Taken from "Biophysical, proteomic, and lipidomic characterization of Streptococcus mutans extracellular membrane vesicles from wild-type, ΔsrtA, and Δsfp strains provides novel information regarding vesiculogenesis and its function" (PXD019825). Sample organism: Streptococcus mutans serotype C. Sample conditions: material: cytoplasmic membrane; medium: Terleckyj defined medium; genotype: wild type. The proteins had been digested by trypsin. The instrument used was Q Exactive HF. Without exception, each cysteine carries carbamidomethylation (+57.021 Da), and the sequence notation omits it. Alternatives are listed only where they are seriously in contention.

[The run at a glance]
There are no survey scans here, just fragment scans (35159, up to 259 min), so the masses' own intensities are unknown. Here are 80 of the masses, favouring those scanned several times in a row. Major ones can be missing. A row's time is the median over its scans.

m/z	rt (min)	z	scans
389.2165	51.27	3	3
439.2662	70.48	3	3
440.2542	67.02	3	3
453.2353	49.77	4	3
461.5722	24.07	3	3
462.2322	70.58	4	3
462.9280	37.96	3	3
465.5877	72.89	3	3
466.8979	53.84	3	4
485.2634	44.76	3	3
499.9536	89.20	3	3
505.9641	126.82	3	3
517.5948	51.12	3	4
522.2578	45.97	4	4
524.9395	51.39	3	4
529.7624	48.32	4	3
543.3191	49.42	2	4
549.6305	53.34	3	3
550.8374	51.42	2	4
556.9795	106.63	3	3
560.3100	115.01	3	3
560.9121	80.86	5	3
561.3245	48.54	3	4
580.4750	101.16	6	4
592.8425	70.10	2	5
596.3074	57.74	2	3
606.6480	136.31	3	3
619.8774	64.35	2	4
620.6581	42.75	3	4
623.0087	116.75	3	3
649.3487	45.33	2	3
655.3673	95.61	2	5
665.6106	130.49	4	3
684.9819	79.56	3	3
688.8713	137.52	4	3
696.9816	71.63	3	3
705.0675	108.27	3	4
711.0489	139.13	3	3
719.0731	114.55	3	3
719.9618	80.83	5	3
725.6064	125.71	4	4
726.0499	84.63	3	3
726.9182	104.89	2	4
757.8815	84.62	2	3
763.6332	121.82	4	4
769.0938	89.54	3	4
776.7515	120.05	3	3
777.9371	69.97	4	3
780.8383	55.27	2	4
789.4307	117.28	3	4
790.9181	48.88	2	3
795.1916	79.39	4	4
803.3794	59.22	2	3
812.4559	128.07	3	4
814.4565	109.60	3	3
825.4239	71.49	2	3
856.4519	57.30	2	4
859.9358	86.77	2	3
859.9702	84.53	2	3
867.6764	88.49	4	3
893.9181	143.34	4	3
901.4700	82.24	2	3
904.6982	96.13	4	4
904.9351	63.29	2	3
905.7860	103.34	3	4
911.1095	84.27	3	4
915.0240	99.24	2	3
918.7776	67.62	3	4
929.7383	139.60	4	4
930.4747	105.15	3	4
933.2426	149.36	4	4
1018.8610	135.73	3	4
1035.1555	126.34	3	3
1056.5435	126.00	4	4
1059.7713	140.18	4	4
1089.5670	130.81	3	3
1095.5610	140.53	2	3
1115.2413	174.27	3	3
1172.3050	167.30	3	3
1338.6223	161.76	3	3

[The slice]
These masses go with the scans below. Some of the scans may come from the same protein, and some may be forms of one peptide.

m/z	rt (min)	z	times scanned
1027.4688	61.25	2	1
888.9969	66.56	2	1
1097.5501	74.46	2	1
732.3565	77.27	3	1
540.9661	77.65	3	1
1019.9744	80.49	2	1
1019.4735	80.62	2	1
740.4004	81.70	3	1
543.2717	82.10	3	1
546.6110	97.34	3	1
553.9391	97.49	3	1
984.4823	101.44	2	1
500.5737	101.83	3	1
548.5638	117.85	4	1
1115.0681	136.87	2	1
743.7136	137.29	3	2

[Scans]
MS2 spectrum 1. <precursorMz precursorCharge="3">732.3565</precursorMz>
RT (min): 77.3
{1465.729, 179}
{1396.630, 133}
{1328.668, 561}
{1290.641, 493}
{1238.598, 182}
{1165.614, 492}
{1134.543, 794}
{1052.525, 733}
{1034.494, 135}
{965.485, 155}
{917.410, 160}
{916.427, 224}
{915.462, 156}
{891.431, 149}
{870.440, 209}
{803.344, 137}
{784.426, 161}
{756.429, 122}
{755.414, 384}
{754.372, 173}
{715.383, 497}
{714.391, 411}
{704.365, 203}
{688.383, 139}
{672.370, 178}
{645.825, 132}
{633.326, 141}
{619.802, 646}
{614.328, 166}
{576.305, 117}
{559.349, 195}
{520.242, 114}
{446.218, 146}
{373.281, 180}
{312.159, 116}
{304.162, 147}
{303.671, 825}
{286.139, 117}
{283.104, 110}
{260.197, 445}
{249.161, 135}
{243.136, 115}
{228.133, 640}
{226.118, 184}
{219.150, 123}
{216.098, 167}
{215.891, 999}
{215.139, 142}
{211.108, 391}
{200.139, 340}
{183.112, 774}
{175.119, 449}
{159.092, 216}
Fragment annotation: y2 260.197, y3 373.281, y5 559.349, y6 688.383, y8 965.485, y9 1052.525, y10 1165.614, y11 1328.668, y12 1465.729, b2 228.133, b2-NH3 211.108, b3-NH3 312.159, a2 200.139
Best hit: LNTDNTAHYISNYEGQ[+0.9840]LLK (0.95)
Protein: Aminopeptidase (pepN, Q8DU26)

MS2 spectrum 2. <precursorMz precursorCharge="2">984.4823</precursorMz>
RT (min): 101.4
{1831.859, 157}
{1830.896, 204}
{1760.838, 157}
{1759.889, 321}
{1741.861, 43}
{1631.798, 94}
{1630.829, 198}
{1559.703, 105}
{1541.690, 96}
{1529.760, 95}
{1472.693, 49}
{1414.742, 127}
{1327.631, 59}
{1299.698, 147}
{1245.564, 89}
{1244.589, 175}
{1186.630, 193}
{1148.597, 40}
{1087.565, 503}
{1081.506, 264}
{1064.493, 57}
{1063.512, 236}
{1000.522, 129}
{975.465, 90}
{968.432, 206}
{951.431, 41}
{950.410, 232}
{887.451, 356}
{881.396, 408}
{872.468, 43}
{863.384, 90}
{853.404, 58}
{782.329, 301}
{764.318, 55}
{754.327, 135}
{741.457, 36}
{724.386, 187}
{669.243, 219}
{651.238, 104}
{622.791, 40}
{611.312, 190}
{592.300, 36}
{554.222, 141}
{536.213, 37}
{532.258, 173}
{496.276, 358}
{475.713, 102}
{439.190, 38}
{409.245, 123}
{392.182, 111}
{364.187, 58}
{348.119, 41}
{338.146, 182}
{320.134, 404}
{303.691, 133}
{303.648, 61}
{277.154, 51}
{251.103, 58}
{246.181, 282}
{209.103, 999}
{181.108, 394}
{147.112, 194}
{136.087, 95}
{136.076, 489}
Fragment annotation: y1 147.112, y2 246.181, y3 409.245, y4 496.276, y5 611.312, y6 724.386, y7 887.451, y8 1000.522, y9 1087.565, y10 1186.630, y11 1299.698, y12 1414.742, y13 1529.760, y14 1630.829, y16 1830.896, b2 209.103, b3 338.146, b4 439.190, b5 554.222, b6 669.243, b7 782.329, b8 881.396, b9 968.432, b10 1081.506, b11 1244.589, b11++ 622.791, b13 1472.693, b14 1559.703, y15-H2O 1741.861, b3-H2O 320.134, b5-H2O 536.213, b6-H2O 651.238, b7-H2O 764.318, b8-H2O 863.384, b9-H2O 950.410, b9-H2O++ 475.713, b10-H2O 1063.512, b10-H2O++ 532.258, b14-H2O 1541.690, a2 181.108, a8 853.404, precursor-H2O++ 975.465, int(SY) 251.103, int(LY) 277.154, int(SLY) 364.187, int(YLD) 392.182, Imm-Y 136.076
Best hit: HAETDDLVSLYLDSYVK (0.99)
Protein: Aminopeptidase (pepN, Q8DU26)

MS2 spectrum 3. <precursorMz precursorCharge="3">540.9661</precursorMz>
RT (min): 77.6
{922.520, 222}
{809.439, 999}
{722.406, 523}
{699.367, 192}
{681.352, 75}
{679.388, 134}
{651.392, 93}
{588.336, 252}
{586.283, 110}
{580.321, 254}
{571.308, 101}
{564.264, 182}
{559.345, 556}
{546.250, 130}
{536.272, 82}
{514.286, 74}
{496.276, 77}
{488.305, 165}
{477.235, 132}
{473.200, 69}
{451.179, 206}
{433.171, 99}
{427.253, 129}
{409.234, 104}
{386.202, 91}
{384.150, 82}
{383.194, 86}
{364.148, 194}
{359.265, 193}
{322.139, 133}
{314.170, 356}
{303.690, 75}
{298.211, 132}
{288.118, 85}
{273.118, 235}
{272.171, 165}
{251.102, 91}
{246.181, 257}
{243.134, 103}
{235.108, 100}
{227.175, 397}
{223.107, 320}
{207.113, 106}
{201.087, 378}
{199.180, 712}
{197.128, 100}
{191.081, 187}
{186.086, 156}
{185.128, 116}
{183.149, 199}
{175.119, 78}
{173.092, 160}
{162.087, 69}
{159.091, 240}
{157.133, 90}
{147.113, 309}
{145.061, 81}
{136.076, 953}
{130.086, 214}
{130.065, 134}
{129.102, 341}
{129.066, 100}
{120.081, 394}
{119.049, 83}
Fragment annotation: y1 147.113, y2 246.181, y3 359.265, y4 488.305, y5 559.345, y6 722.406, y7 809.439, y8 922.520, b2 227.175, b3 298.211, b4 427.253, b5 514.286, b6 571.308, b7 699.367, y1-H2O 129.102, y1-NH3 130.086, b5-H2O 496.276, b7-H2O 681.352, a2 199.180, int(SG) 145.061, int(LA-CO) 157.133, int(AE-CO) 173.092, int(LA) 185.128, int(GQ) 186.086, int(AE) 201.087, int(YA-CO) 207.113, int(SY-CO) 223.107, int(YA) 235.108, int(EL) 243.134, int(SY) 251.102, int(SGQ) 273.118, int(AES) 288.118, int(LAE) 314.170, int(SYA) 322.139, int(YAE) 364.148, int(SGQI) 386.202, int(SYAE) 451.179, int(YAEL) 477.235, Imm-Y 136.076
Best hit: LLAESGQISYAELVK (0.99)
Protein: Aminopeptidase (pepN, Q8DU26)

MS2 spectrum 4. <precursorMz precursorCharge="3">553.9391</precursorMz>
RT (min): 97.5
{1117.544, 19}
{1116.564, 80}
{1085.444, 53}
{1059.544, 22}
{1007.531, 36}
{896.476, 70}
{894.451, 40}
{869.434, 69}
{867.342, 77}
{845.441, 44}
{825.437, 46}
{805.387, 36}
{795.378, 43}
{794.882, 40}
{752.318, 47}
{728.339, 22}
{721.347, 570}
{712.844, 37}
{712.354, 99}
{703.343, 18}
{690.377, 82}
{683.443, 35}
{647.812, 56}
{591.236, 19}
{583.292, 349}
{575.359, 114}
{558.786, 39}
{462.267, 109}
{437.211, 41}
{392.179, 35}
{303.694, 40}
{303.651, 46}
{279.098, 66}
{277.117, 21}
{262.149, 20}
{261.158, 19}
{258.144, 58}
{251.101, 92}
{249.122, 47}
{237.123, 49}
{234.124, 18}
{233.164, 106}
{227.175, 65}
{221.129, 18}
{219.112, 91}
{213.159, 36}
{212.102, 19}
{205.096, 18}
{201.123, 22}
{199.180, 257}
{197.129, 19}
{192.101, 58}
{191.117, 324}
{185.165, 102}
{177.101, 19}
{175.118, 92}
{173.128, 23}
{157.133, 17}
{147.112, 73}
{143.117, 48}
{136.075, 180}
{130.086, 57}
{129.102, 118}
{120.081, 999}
Fragment annotation: y1 175.118, y2 262.149, y4 462.267, y6 712.354, y10++ 583.292, y11++ 647.812, y12++ 721.347, y13++ 794.882, b2 219.112, b9 1085.444, a2 191.117, int(LS-CO) 173.128, int(LS) 201.123, int(FE-CO) 249.122, int(D[+21.9819]L) 251.101, int(FE) 277.117, int(PQLDD[+21.9819]) 591.236, Imm-F 120.081, y13++ M+1 795.378
Best hit: AFFEPQLDDLSISR plus a sodium ion in place of a proton (+21.982 Da), site not determined (0.90)
Protein: Aminopeptidase (pepN, Q8DU26)

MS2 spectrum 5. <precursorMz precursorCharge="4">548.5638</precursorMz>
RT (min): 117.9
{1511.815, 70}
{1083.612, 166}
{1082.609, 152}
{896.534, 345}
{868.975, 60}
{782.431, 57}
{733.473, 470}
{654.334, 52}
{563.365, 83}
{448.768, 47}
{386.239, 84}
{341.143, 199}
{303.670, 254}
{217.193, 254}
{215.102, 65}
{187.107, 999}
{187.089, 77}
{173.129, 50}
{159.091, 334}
Fragment annotation: y4 563.365, y6 733.473, y7 896.534, y7++ 448.768, y8 1082.609, b2 215.102, a2 187.107, int(PQD) 341.143, Imm-W 159.091, y8 M+1 1083.612
Best hit: DVIKPQDLSLWYGLFLRK (0.90)
Protein: Aminopeptidase (pepN, Q8DU26)

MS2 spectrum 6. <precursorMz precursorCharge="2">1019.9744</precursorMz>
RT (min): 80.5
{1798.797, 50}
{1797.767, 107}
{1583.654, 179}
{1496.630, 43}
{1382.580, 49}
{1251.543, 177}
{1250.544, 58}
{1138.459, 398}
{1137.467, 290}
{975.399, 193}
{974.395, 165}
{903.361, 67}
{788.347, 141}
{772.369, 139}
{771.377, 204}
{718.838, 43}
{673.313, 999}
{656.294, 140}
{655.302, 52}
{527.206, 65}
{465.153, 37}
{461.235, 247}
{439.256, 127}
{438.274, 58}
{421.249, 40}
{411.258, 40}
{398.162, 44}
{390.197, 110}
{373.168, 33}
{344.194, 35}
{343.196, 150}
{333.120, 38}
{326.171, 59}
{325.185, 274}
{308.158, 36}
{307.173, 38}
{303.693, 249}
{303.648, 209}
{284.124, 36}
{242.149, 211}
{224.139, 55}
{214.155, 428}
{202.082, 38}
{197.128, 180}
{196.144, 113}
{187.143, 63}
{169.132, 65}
Fragment annotation: y3 390.197, y4 461.235, y6 673.313, y7 788.347, y8 903.361, y9 974.395, y10 1137.467, y11 1250.544, y13 1496.630, y14 1583.654, y16 1797.767, b2 242.149, b3 343.196, y3-NH3 373.168, y6-H2O 655.302, y6-NH3 656.294, b2-H2O 224.139, b3-H2O 325.185, b3-NH3 326.171, b4-H2O 438.274, b4-NH3 439.256, b7-H2O 771.377, a2 214.155, int(PDA) 284.124, int(PDAN) 398.162, int(PDANE) 527.206, y9 M+1 975.399
Best hit: QITISN[+0.9840]MIYADDPDANEK (0.55); else other (0.45)
Protein: Aminopeptidase (pepN, Q8DU26), if the peptide is right

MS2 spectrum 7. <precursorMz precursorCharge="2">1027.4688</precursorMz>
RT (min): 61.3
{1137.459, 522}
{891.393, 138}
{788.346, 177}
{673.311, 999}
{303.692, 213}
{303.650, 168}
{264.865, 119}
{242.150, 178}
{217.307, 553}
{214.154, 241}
Fragment annotation: y6 673.311, y7 788.346, y10 1137.459, b2 242.150, a2 214.154
Best hit: QITISNM[+15.9949]IYADDPDANEK (0.60); else other (0.40)
Protein: Aminopeptidase (pepN, Q8DU26), if the peptide is right

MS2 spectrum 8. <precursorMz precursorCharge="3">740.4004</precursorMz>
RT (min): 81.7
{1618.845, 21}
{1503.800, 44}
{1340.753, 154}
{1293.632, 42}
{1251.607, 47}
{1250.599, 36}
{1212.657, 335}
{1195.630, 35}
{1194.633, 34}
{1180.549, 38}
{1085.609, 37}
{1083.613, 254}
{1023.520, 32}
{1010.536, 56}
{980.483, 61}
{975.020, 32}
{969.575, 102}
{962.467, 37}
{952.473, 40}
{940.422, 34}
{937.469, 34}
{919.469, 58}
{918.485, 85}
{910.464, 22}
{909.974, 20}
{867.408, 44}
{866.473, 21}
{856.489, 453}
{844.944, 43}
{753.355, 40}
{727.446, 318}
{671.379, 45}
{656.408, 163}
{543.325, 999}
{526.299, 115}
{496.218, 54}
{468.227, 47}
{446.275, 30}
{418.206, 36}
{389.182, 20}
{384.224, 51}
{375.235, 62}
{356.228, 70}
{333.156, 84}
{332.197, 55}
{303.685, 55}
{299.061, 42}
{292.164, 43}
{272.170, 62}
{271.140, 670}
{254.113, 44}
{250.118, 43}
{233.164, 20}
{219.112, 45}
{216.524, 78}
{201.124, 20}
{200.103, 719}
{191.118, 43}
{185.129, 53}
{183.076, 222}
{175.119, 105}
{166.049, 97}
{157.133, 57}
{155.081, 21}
Fragment annotation: none made
Best hit: no confident match

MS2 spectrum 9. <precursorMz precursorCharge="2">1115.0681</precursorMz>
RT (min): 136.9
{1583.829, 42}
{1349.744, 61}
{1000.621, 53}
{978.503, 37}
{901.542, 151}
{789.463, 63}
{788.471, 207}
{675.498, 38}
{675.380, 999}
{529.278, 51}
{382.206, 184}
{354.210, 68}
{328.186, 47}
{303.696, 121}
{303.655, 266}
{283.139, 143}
Fragment annotation: y6 675.380, y7 788.471, y8 901.542, y9 1000.621, y12 1349.744, y14 1583.829, b5-H2O 382.206, int(PAN) 283.139, int(PANVF) 529.278
Best hit: ATLGGDMSFDSFVIIPANVFK (0.90)
Protein: Aminopeptidase (pepN, Q8DU26)

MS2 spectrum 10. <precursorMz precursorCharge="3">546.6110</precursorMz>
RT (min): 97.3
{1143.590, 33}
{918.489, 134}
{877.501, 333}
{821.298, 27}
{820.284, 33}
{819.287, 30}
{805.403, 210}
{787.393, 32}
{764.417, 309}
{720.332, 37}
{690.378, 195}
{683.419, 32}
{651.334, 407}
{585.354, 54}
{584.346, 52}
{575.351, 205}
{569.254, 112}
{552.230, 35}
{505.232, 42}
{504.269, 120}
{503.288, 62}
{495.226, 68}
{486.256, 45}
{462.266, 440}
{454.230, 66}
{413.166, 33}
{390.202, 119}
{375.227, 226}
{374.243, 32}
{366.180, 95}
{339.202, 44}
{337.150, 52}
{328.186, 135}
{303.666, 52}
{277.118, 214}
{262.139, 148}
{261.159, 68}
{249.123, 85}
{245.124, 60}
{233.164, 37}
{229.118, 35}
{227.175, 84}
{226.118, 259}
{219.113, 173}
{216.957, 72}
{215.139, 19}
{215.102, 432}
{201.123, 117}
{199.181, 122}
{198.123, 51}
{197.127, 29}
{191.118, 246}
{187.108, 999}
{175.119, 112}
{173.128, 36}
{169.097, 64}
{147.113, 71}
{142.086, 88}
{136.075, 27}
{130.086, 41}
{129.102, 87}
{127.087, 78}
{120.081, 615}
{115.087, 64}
Compared with scan 4, the neutral mass is about 21.98 Da lighter. Recurring here: scan 4's b2, y1 and y4. Moved by the same mass: scan 4's y6 to 690.378.
Fragment annotation: y1 175.119, y4 462.266, y5 575.351, y6 690.378, y7 805.403, y8 918.489, y10 1143.590, b2 219.113, b3 366.180, b4 495.226, b6 720.332, y2-NH3 245.124, y7-H2O 787.393, a2 191.118, int(PQL) 339.202, int(PQLD) 454.230, int(PQLDD) 569.254, Imm-F 120.081
Best hit: AFFEPQLDDLSISR (0.99)
Protein: Aminopeptidase (pepN, Q8DU26)
Probable co-eluting peptide: DVLLFELDK [z=2] - y1 147.113, b2 215.102, y2 262.139, b3 328.186, y4 504.269, y5 651.334, y6 764.417, y7 877.501

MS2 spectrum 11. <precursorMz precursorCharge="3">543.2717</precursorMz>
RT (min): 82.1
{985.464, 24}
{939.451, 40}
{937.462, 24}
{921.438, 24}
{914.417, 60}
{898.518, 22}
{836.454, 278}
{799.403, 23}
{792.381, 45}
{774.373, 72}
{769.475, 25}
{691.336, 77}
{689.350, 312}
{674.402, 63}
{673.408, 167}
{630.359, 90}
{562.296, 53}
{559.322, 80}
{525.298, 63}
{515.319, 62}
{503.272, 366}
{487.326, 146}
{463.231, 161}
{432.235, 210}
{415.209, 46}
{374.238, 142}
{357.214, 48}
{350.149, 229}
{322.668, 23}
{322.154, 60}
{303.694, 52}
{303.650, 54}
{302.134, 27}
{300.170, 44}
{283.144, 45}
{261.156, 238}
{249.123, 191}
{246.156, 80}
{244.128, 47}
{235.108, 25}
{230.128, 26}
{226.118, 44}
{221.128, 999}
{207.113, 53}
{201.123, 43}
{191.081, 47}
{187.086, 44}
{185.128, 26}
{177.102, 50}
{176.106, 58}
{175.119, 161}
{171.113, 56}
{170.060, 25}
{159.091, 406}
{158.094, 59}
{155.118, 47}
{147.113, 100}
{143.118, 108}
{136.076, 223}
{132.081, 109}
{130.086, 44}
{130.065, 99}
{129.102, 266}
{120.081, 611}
Fragment annotation: y1 175.119, y2 246.156, y3 432.235, y4 503.272, y5 689.350, y7 937.462, b5 562.296, b6 691.336, b7 792.381, b8 939.451, y1-NH3 158.094, y3-NH3 415.209, b7-H2O 774.373, b8-H2O 921.438, Imm-F 120.081, Imm-W 159.091
Best hit: KSFAQETFWAWAR (0.99)
Protein: Aminopeptidase (pepN, Q8DU26)

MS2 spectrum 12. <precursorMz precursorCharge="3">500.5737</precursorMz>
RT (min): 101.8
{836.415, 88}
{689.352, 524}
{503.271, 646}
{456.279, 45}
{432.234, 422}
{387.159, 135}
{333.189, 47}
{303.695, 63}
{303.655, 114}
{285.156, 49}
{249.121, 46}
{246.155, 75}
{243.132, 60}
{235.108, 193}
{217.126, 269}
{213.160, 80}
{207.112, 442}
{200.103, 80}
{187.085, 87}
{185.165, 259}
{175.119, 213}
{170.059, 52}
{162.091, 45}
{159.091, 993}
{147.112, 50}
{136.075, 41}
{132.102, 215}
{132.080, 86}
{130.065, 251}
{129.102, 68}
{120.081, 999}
Relative to scan 11, this peptide measures about 128.09 Da lighter. Shared peaks include that scan's y1, y2, y3, y4 and y5.
Fragment annotation: y1 175.119, y2 246.155, y3 432.234, y4 503.271, y5 689.352, y6 836.415, b2 235.108, a2 207.112, int(AQ) 200.103, int(TF) 249.121, Imm-F 120.081, Imm-W 159.091
Best hit: SFAQETFWAWAR (0.99)
Protein: Aminopeptidase (pepN, Q8DU26)

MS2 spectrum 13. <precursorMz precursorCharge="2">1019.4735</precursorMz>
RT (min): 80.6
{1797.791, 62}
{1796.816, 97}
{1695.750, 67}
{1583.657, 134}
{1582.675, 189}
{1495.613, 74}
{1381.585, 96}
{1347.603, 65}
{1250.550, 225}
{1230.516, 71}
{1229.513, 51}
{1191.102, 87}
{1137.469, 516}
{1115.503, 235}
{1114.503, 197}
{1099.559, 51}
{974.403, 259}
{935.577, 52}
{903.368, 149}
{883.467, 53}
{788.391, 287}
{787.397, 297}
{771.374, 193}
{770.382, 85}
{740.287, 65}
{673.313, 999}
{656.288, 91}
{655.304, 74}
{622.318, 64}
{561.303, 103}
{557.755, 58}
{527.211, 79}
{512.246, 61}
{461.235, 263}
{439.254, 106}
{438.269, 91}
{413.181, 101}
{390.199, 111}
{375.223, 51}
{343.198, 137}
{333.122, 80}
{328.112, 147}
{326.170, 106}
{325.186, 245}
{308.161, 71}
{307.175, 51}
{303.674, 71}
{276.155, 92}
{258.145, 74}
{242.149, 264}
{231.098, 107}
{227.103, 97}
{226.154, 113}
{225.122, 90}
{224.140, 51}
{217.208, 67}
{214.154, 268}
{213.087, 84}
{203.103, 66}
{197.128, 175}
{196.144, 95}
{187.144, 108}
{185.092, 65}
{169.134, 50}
Fragment annotation: y2 276.155, y3 390.199, y4 461.235, y6 673.313, y8 903.368, y9 974.403, y10 1137.469, y11 1250.550, y12 1381.585, y14 1582.675, y15 1695.750, b2 242.149, b3 343.198, b7 788.391, y2-H2O 258.145, y6-H2O 655.304, y6-NH3 656.288, b2-H2O 224.140, b2-NH3 225.122, b3-H2O 325.186, b3-NH3 326.170, b4-H2O 438.269, b4-NH3 439.254, b7-H2O 770.382, b7-NH3 771.374, b8-H2O 883.467, a2 214.154, int(DP-CO) 185.092, int(DP) 213.087, int(DDP) 328.112, int(SNM) 333.122, int(PDANE) 527.211
Best hit: QITISNMIYADDPDANEK (0.99)
Protein: Aminopeptidase (pepN, Q8DU26)
Probable co-eluting peptide: LQKPKPIEPEDLDCNHPIATTITEVDPDDPEWVEK [z=4] - y3 375.223, y4 561.303, y6 787.397, y9 1114.503

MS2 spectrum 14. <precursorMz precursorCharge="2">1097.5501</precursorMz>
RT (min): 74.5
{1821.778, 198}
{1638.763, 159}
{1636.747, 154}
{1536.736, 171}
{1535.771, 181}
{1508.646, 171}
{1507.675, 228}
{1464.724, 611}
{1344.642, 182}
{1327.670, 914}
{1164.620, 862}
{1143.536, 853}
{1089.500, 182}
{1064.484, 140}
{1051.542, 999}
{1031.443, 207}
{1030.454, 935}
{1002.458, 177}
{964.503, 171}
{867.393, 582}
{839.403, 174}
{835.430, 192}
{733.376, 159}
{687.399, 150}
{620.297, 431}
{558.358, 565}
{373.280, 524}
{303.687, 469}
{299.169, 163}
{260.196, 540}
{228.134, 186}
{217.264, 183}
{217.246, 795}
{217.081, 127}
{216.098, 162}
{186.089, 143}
Compared with scan 1, the neutral mass is about 0.96 Da lighter. The peaks in common include that scan's b2, y2 and y3. Moved by the same mass: scan 1's y8 to 964.503, y9 to 1051.542.
Fragment annotation: y2 260.196, y3 373.280, y5 558.358, y6 687.399, y8 964.503, y9 1051.542, y10 1164.620, y11 1327.670, y12 1464.724, y13 1535.771, b2 228.134, b8 867.393, b9 1030.454, b10 1143.536, b13 1507.675, b14 1636.747, b16 1821.778, a8 839.403, a9 1002.458, int(NT) 216.098, int(TD) 217.081, int(GQL) 299.169
Best hit: LNTDNTAHYISNYEGQLLK (0.90)
Protein: Aminopeptidase (pepN, Q8DU26)

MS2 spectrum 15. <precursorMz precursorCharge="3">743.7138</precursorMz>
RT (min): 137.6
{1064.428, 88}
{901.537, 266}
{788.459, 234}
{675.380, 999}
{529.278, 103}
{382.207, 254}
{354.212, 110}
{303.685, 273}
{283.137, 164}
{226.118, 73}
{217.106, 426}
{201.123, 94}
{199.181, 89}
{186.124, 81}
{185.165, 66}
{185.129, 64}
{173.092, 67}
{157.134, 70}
Same neutral mass as scan 9, at another charge. Shared peaks include scan 9's y6, y7 and y8.
Fragment annotation: y6 675.380, y7 788.459, y8 901.537, b2 173.092, b5-H2O 382.207, b11-H2O 1064.428, int(PANVF) 529.278
Best hit: ATLGGDMSFDSFVIIPANVFK (0.60); else other (0.40)
Protein: Aminopeptidase (pepN, Q8DU26), if the peptide is right

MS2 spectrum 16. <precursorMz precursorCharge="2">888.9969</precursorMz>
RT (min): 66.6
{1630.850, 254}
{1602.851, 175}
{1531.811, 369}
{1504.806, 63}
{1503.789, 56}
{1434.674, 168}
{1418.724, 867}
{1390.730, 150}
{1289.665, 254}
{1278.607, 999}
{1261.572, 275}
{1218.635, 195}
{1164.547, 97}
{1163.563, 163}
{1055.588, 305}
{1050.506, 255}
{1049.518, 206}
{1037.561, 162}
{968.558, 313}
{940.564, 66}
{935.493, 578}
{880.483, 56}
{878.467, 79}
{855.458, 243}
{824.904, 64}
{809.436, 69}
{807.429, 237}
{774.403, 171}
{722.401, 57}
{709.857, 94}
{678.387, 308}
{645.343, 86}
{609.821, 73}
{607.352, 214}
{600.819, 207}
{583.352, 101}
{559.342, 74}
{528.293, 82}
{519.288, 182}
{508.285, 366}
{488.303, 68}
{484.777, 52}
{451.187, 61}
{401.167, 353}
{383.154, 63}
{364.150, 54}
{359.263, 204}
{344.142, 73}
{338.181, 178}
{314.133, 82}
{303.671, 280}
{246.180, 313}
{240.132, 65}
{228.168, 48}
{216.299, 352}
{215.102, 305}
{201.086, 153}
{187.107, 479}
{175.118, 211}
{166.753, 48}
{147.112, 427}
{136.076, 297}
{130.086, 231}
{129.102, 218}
Against scan 3, the neutral mass is about 156.10 Da heavier. The peaks in common include that scan's y1, y2, y3, y4, y5, y6 and y7. Shifted by that mass: that scan's b4 to 583.352 (b5 here), b7 to 855.458 (b8 here).
Fragment annotation: y1 147.112, y2 246.180, y3 359.263, y4 488.303, y5 559.342, y6 722.401, y7 809.436, b5 583.352, b8 855.458, b9 968.558, b9++ 484.777, b10 1055.588, b10++ 528.293, b11 1218.635, b11++ 609.821, b12 1289.665, b12++ 645.343, b13 1418.724, b13++ 709.857, b14 1531.811, b15 1630.850, y1-H2O 129.102, y1-NH3 130.086, y2-H2O 228.168, y15-H2O 1602.851, b10-H2O 1037.561, b10-H2O++ 519.288, b11-H2O++ 600.819, b15-NH3++ 807.429, a13 1390.730, precursor-NH3++ 880.483, int(AE) 201.086, int(YAE) 364.150, Imm-Y 136.076
Best hit: RLLAESGQISYAELVK (0.99)
Protein: Aminopeptidase (pepN, Q8DU26)

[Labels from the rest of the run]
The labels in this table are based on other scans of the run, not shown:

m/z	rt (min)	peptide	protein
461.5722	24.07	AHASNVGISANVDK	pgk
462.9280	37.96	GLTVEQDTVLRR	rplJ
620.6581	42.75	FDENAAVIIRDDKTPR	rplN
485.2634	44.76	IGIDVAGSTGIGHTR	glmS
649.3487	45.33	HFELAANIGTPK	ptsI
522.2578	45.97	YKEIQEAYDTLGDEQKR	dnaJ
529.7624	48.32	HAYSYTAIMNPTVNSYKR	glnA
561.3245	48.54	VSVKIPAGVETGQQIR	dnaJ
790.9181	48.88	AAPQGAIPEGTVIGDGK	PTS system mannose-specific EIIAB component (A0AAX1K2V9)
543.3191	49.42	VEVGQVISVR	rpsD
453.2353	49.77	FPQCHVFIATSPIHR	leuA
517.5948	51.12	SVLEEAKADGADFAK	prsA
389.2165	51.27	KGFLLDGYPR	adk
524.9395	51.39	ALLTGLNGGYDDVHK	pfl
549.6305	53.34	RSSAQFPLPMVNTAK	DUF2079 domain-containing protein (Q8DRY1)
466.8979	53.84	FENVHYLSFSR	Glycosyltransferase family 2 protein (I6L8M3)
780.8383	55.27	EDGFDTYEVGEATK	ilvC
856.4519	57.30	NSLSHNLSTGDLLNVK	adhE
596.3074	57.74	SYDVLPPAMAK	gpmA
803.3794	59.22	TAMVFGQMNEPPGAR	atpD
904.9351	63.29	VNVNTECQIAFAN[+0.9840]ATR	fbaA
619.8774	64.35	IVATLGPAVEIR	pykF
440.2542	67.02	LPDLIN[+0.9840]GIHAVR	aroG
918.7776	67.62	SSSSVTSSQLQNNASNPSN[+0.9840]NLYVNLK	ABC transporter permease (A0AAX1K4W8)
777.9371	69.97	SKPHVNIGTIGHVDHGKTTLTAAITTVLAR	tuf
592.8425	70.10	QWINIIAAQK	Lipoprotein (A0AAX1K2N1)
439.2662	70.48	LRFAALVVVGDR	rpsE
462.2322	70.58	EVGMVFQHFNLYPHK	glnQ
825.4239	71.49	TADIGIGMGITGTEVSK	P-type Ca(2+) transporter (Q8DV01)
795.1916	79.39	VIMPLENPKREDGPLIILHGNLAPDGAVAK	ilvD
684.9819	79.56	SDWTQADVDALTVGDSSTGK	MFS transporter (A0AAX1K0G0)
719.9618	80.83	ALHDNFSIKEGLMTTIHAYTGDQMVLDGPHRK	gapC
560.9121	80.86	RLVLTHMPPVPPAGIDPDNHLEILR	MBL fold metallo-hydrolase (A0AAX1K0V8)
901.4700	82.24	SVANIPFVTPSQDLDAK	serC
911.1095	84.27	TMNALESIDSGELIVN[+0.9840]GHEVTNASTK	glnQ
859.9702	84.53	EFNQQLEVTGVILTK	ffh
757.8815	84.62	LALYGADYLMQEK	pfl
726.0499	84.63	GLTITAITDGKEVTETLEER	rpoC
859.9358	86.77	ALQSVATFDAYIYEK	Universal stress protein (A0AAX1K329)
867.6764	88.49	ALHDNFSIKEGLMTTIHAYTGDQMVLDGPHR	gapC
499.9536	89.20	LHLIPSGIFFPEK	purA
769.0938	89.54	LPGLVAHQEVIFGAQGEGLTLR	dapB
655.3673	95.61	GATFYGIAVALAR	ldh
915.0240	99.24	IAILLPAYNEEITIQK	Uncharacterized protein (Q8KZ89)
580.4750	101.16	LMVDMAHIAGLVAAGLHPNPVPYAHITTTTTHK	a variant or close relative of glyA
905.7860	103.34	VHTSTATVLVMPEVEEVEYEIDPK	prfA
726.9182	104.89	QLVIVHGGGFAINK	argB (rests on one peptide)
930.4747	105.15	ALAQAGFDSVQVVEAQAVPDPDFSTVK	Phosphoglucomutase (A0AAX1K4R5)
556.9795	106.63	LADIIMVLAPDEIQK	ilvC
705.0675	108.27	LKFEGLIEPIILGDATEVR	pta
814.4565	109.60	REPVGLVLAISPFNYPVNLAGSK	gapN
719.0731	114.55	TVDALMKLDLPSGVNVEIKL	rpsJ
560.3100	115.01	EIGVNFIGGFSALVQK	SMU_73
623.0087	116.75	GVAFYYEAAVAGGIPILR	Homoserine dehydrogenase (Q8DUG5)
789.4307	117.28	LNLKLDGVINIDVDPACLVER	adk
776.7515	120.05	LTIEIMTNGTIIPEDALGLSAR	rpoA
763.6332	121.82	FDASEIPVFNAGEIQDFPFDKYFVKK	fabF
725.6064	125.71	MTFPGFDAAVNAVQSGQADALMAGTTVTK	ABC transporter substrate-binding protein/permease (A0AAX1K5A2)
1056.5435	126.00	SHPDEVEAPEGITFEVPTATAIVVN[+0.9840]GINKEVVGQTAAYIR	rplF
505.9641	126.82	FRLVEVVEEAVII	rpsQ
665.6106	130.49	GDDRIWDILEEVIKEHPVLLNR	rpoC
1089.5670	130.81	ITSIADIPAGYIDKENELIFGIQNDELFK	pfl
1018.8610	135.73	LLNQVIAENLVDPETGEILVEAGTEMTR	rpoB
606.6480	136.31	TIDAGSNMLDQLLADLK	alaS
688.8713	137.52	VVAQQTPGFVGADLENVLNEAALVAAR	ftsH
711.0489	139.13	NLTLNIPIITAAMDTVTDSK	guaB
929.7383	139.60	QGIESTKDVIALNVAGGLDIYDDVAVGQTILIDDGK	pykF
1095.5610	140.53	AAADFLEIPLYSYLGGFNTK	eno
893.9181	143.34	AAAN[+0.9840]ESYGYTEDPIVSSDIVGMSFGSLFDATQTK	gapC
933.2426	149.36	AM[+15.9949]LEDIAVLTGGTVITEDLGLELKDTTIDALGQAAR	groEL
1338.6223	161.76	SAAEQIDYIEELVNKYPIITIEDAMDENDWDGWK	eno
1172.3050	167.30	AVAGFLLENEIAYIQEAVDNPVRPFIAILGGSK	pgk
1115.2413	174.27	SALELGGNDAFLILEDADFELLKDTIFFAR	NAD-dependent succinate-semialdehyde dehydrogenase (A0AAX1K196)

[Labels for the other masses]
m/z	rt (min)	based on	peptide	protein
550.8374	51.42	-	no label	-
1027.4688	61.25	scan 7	QITISNM[+15.9949]IYADDPDANEK (uncertain)	pepN, if the peptide is right
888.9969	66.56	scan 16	RLLAESGQISYAELVK	pepN
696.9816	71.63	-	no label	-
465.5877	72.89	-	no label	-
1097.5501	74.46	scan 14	LNTDNTAHYISNYEGQLLK	pepN
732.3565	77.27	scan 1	LNTDNTAHYISNYEGQ[+0.9840]LLK	pepN
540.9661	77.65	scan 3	LLAESGQISYAELVK	pepN
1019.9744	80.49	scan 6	QITISN[+0.9840]MIYADDPDANEK (uncertain)	pepN, if the peptide is right
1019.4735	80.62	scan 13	QITISNMIYADDPDANEK	pepN
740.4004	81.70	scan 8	no label	-
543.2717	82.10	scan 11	KSFAQETFWAWAR	pepN
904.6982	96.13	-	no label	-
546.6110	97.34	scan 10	AFFEPQLDDLSISR	pepN
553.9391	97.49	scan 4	AFFEPQLDDLSISR plus a sodium ion in place of a proton (+21.982 Da), site not determined	pepN
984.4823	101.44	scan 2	HAETDDLVSLYLDSYVK	pepN
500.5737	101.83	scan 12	SFAQETFWAWAR	pepN
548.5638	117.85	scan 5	DVIKPQDLSLWYGLFLRK	pepN
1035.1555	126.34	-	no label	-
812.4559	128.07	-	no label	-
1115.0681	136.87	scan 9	ATLGGDMSFDSFVIIPANVFK	pepN
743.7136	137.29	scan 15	ATLGGDMSFDSFVIIPANVFK (uncertain)	pepN, if the peptide is right
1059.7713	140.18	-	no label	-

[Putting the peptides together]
- Scans 1, 2, 3, 4, 5, 9, 10, 11, 12, 13, 14 and 16: 10 peptides of Aminopeptidase (pepN, Q8DU26). These scans cover residues 515-533, 555-570, 640-657, 687-703, 737-766, 774-794 and 804-817 of its 849 residues. Scans 6, 7 and 15 may belong here too.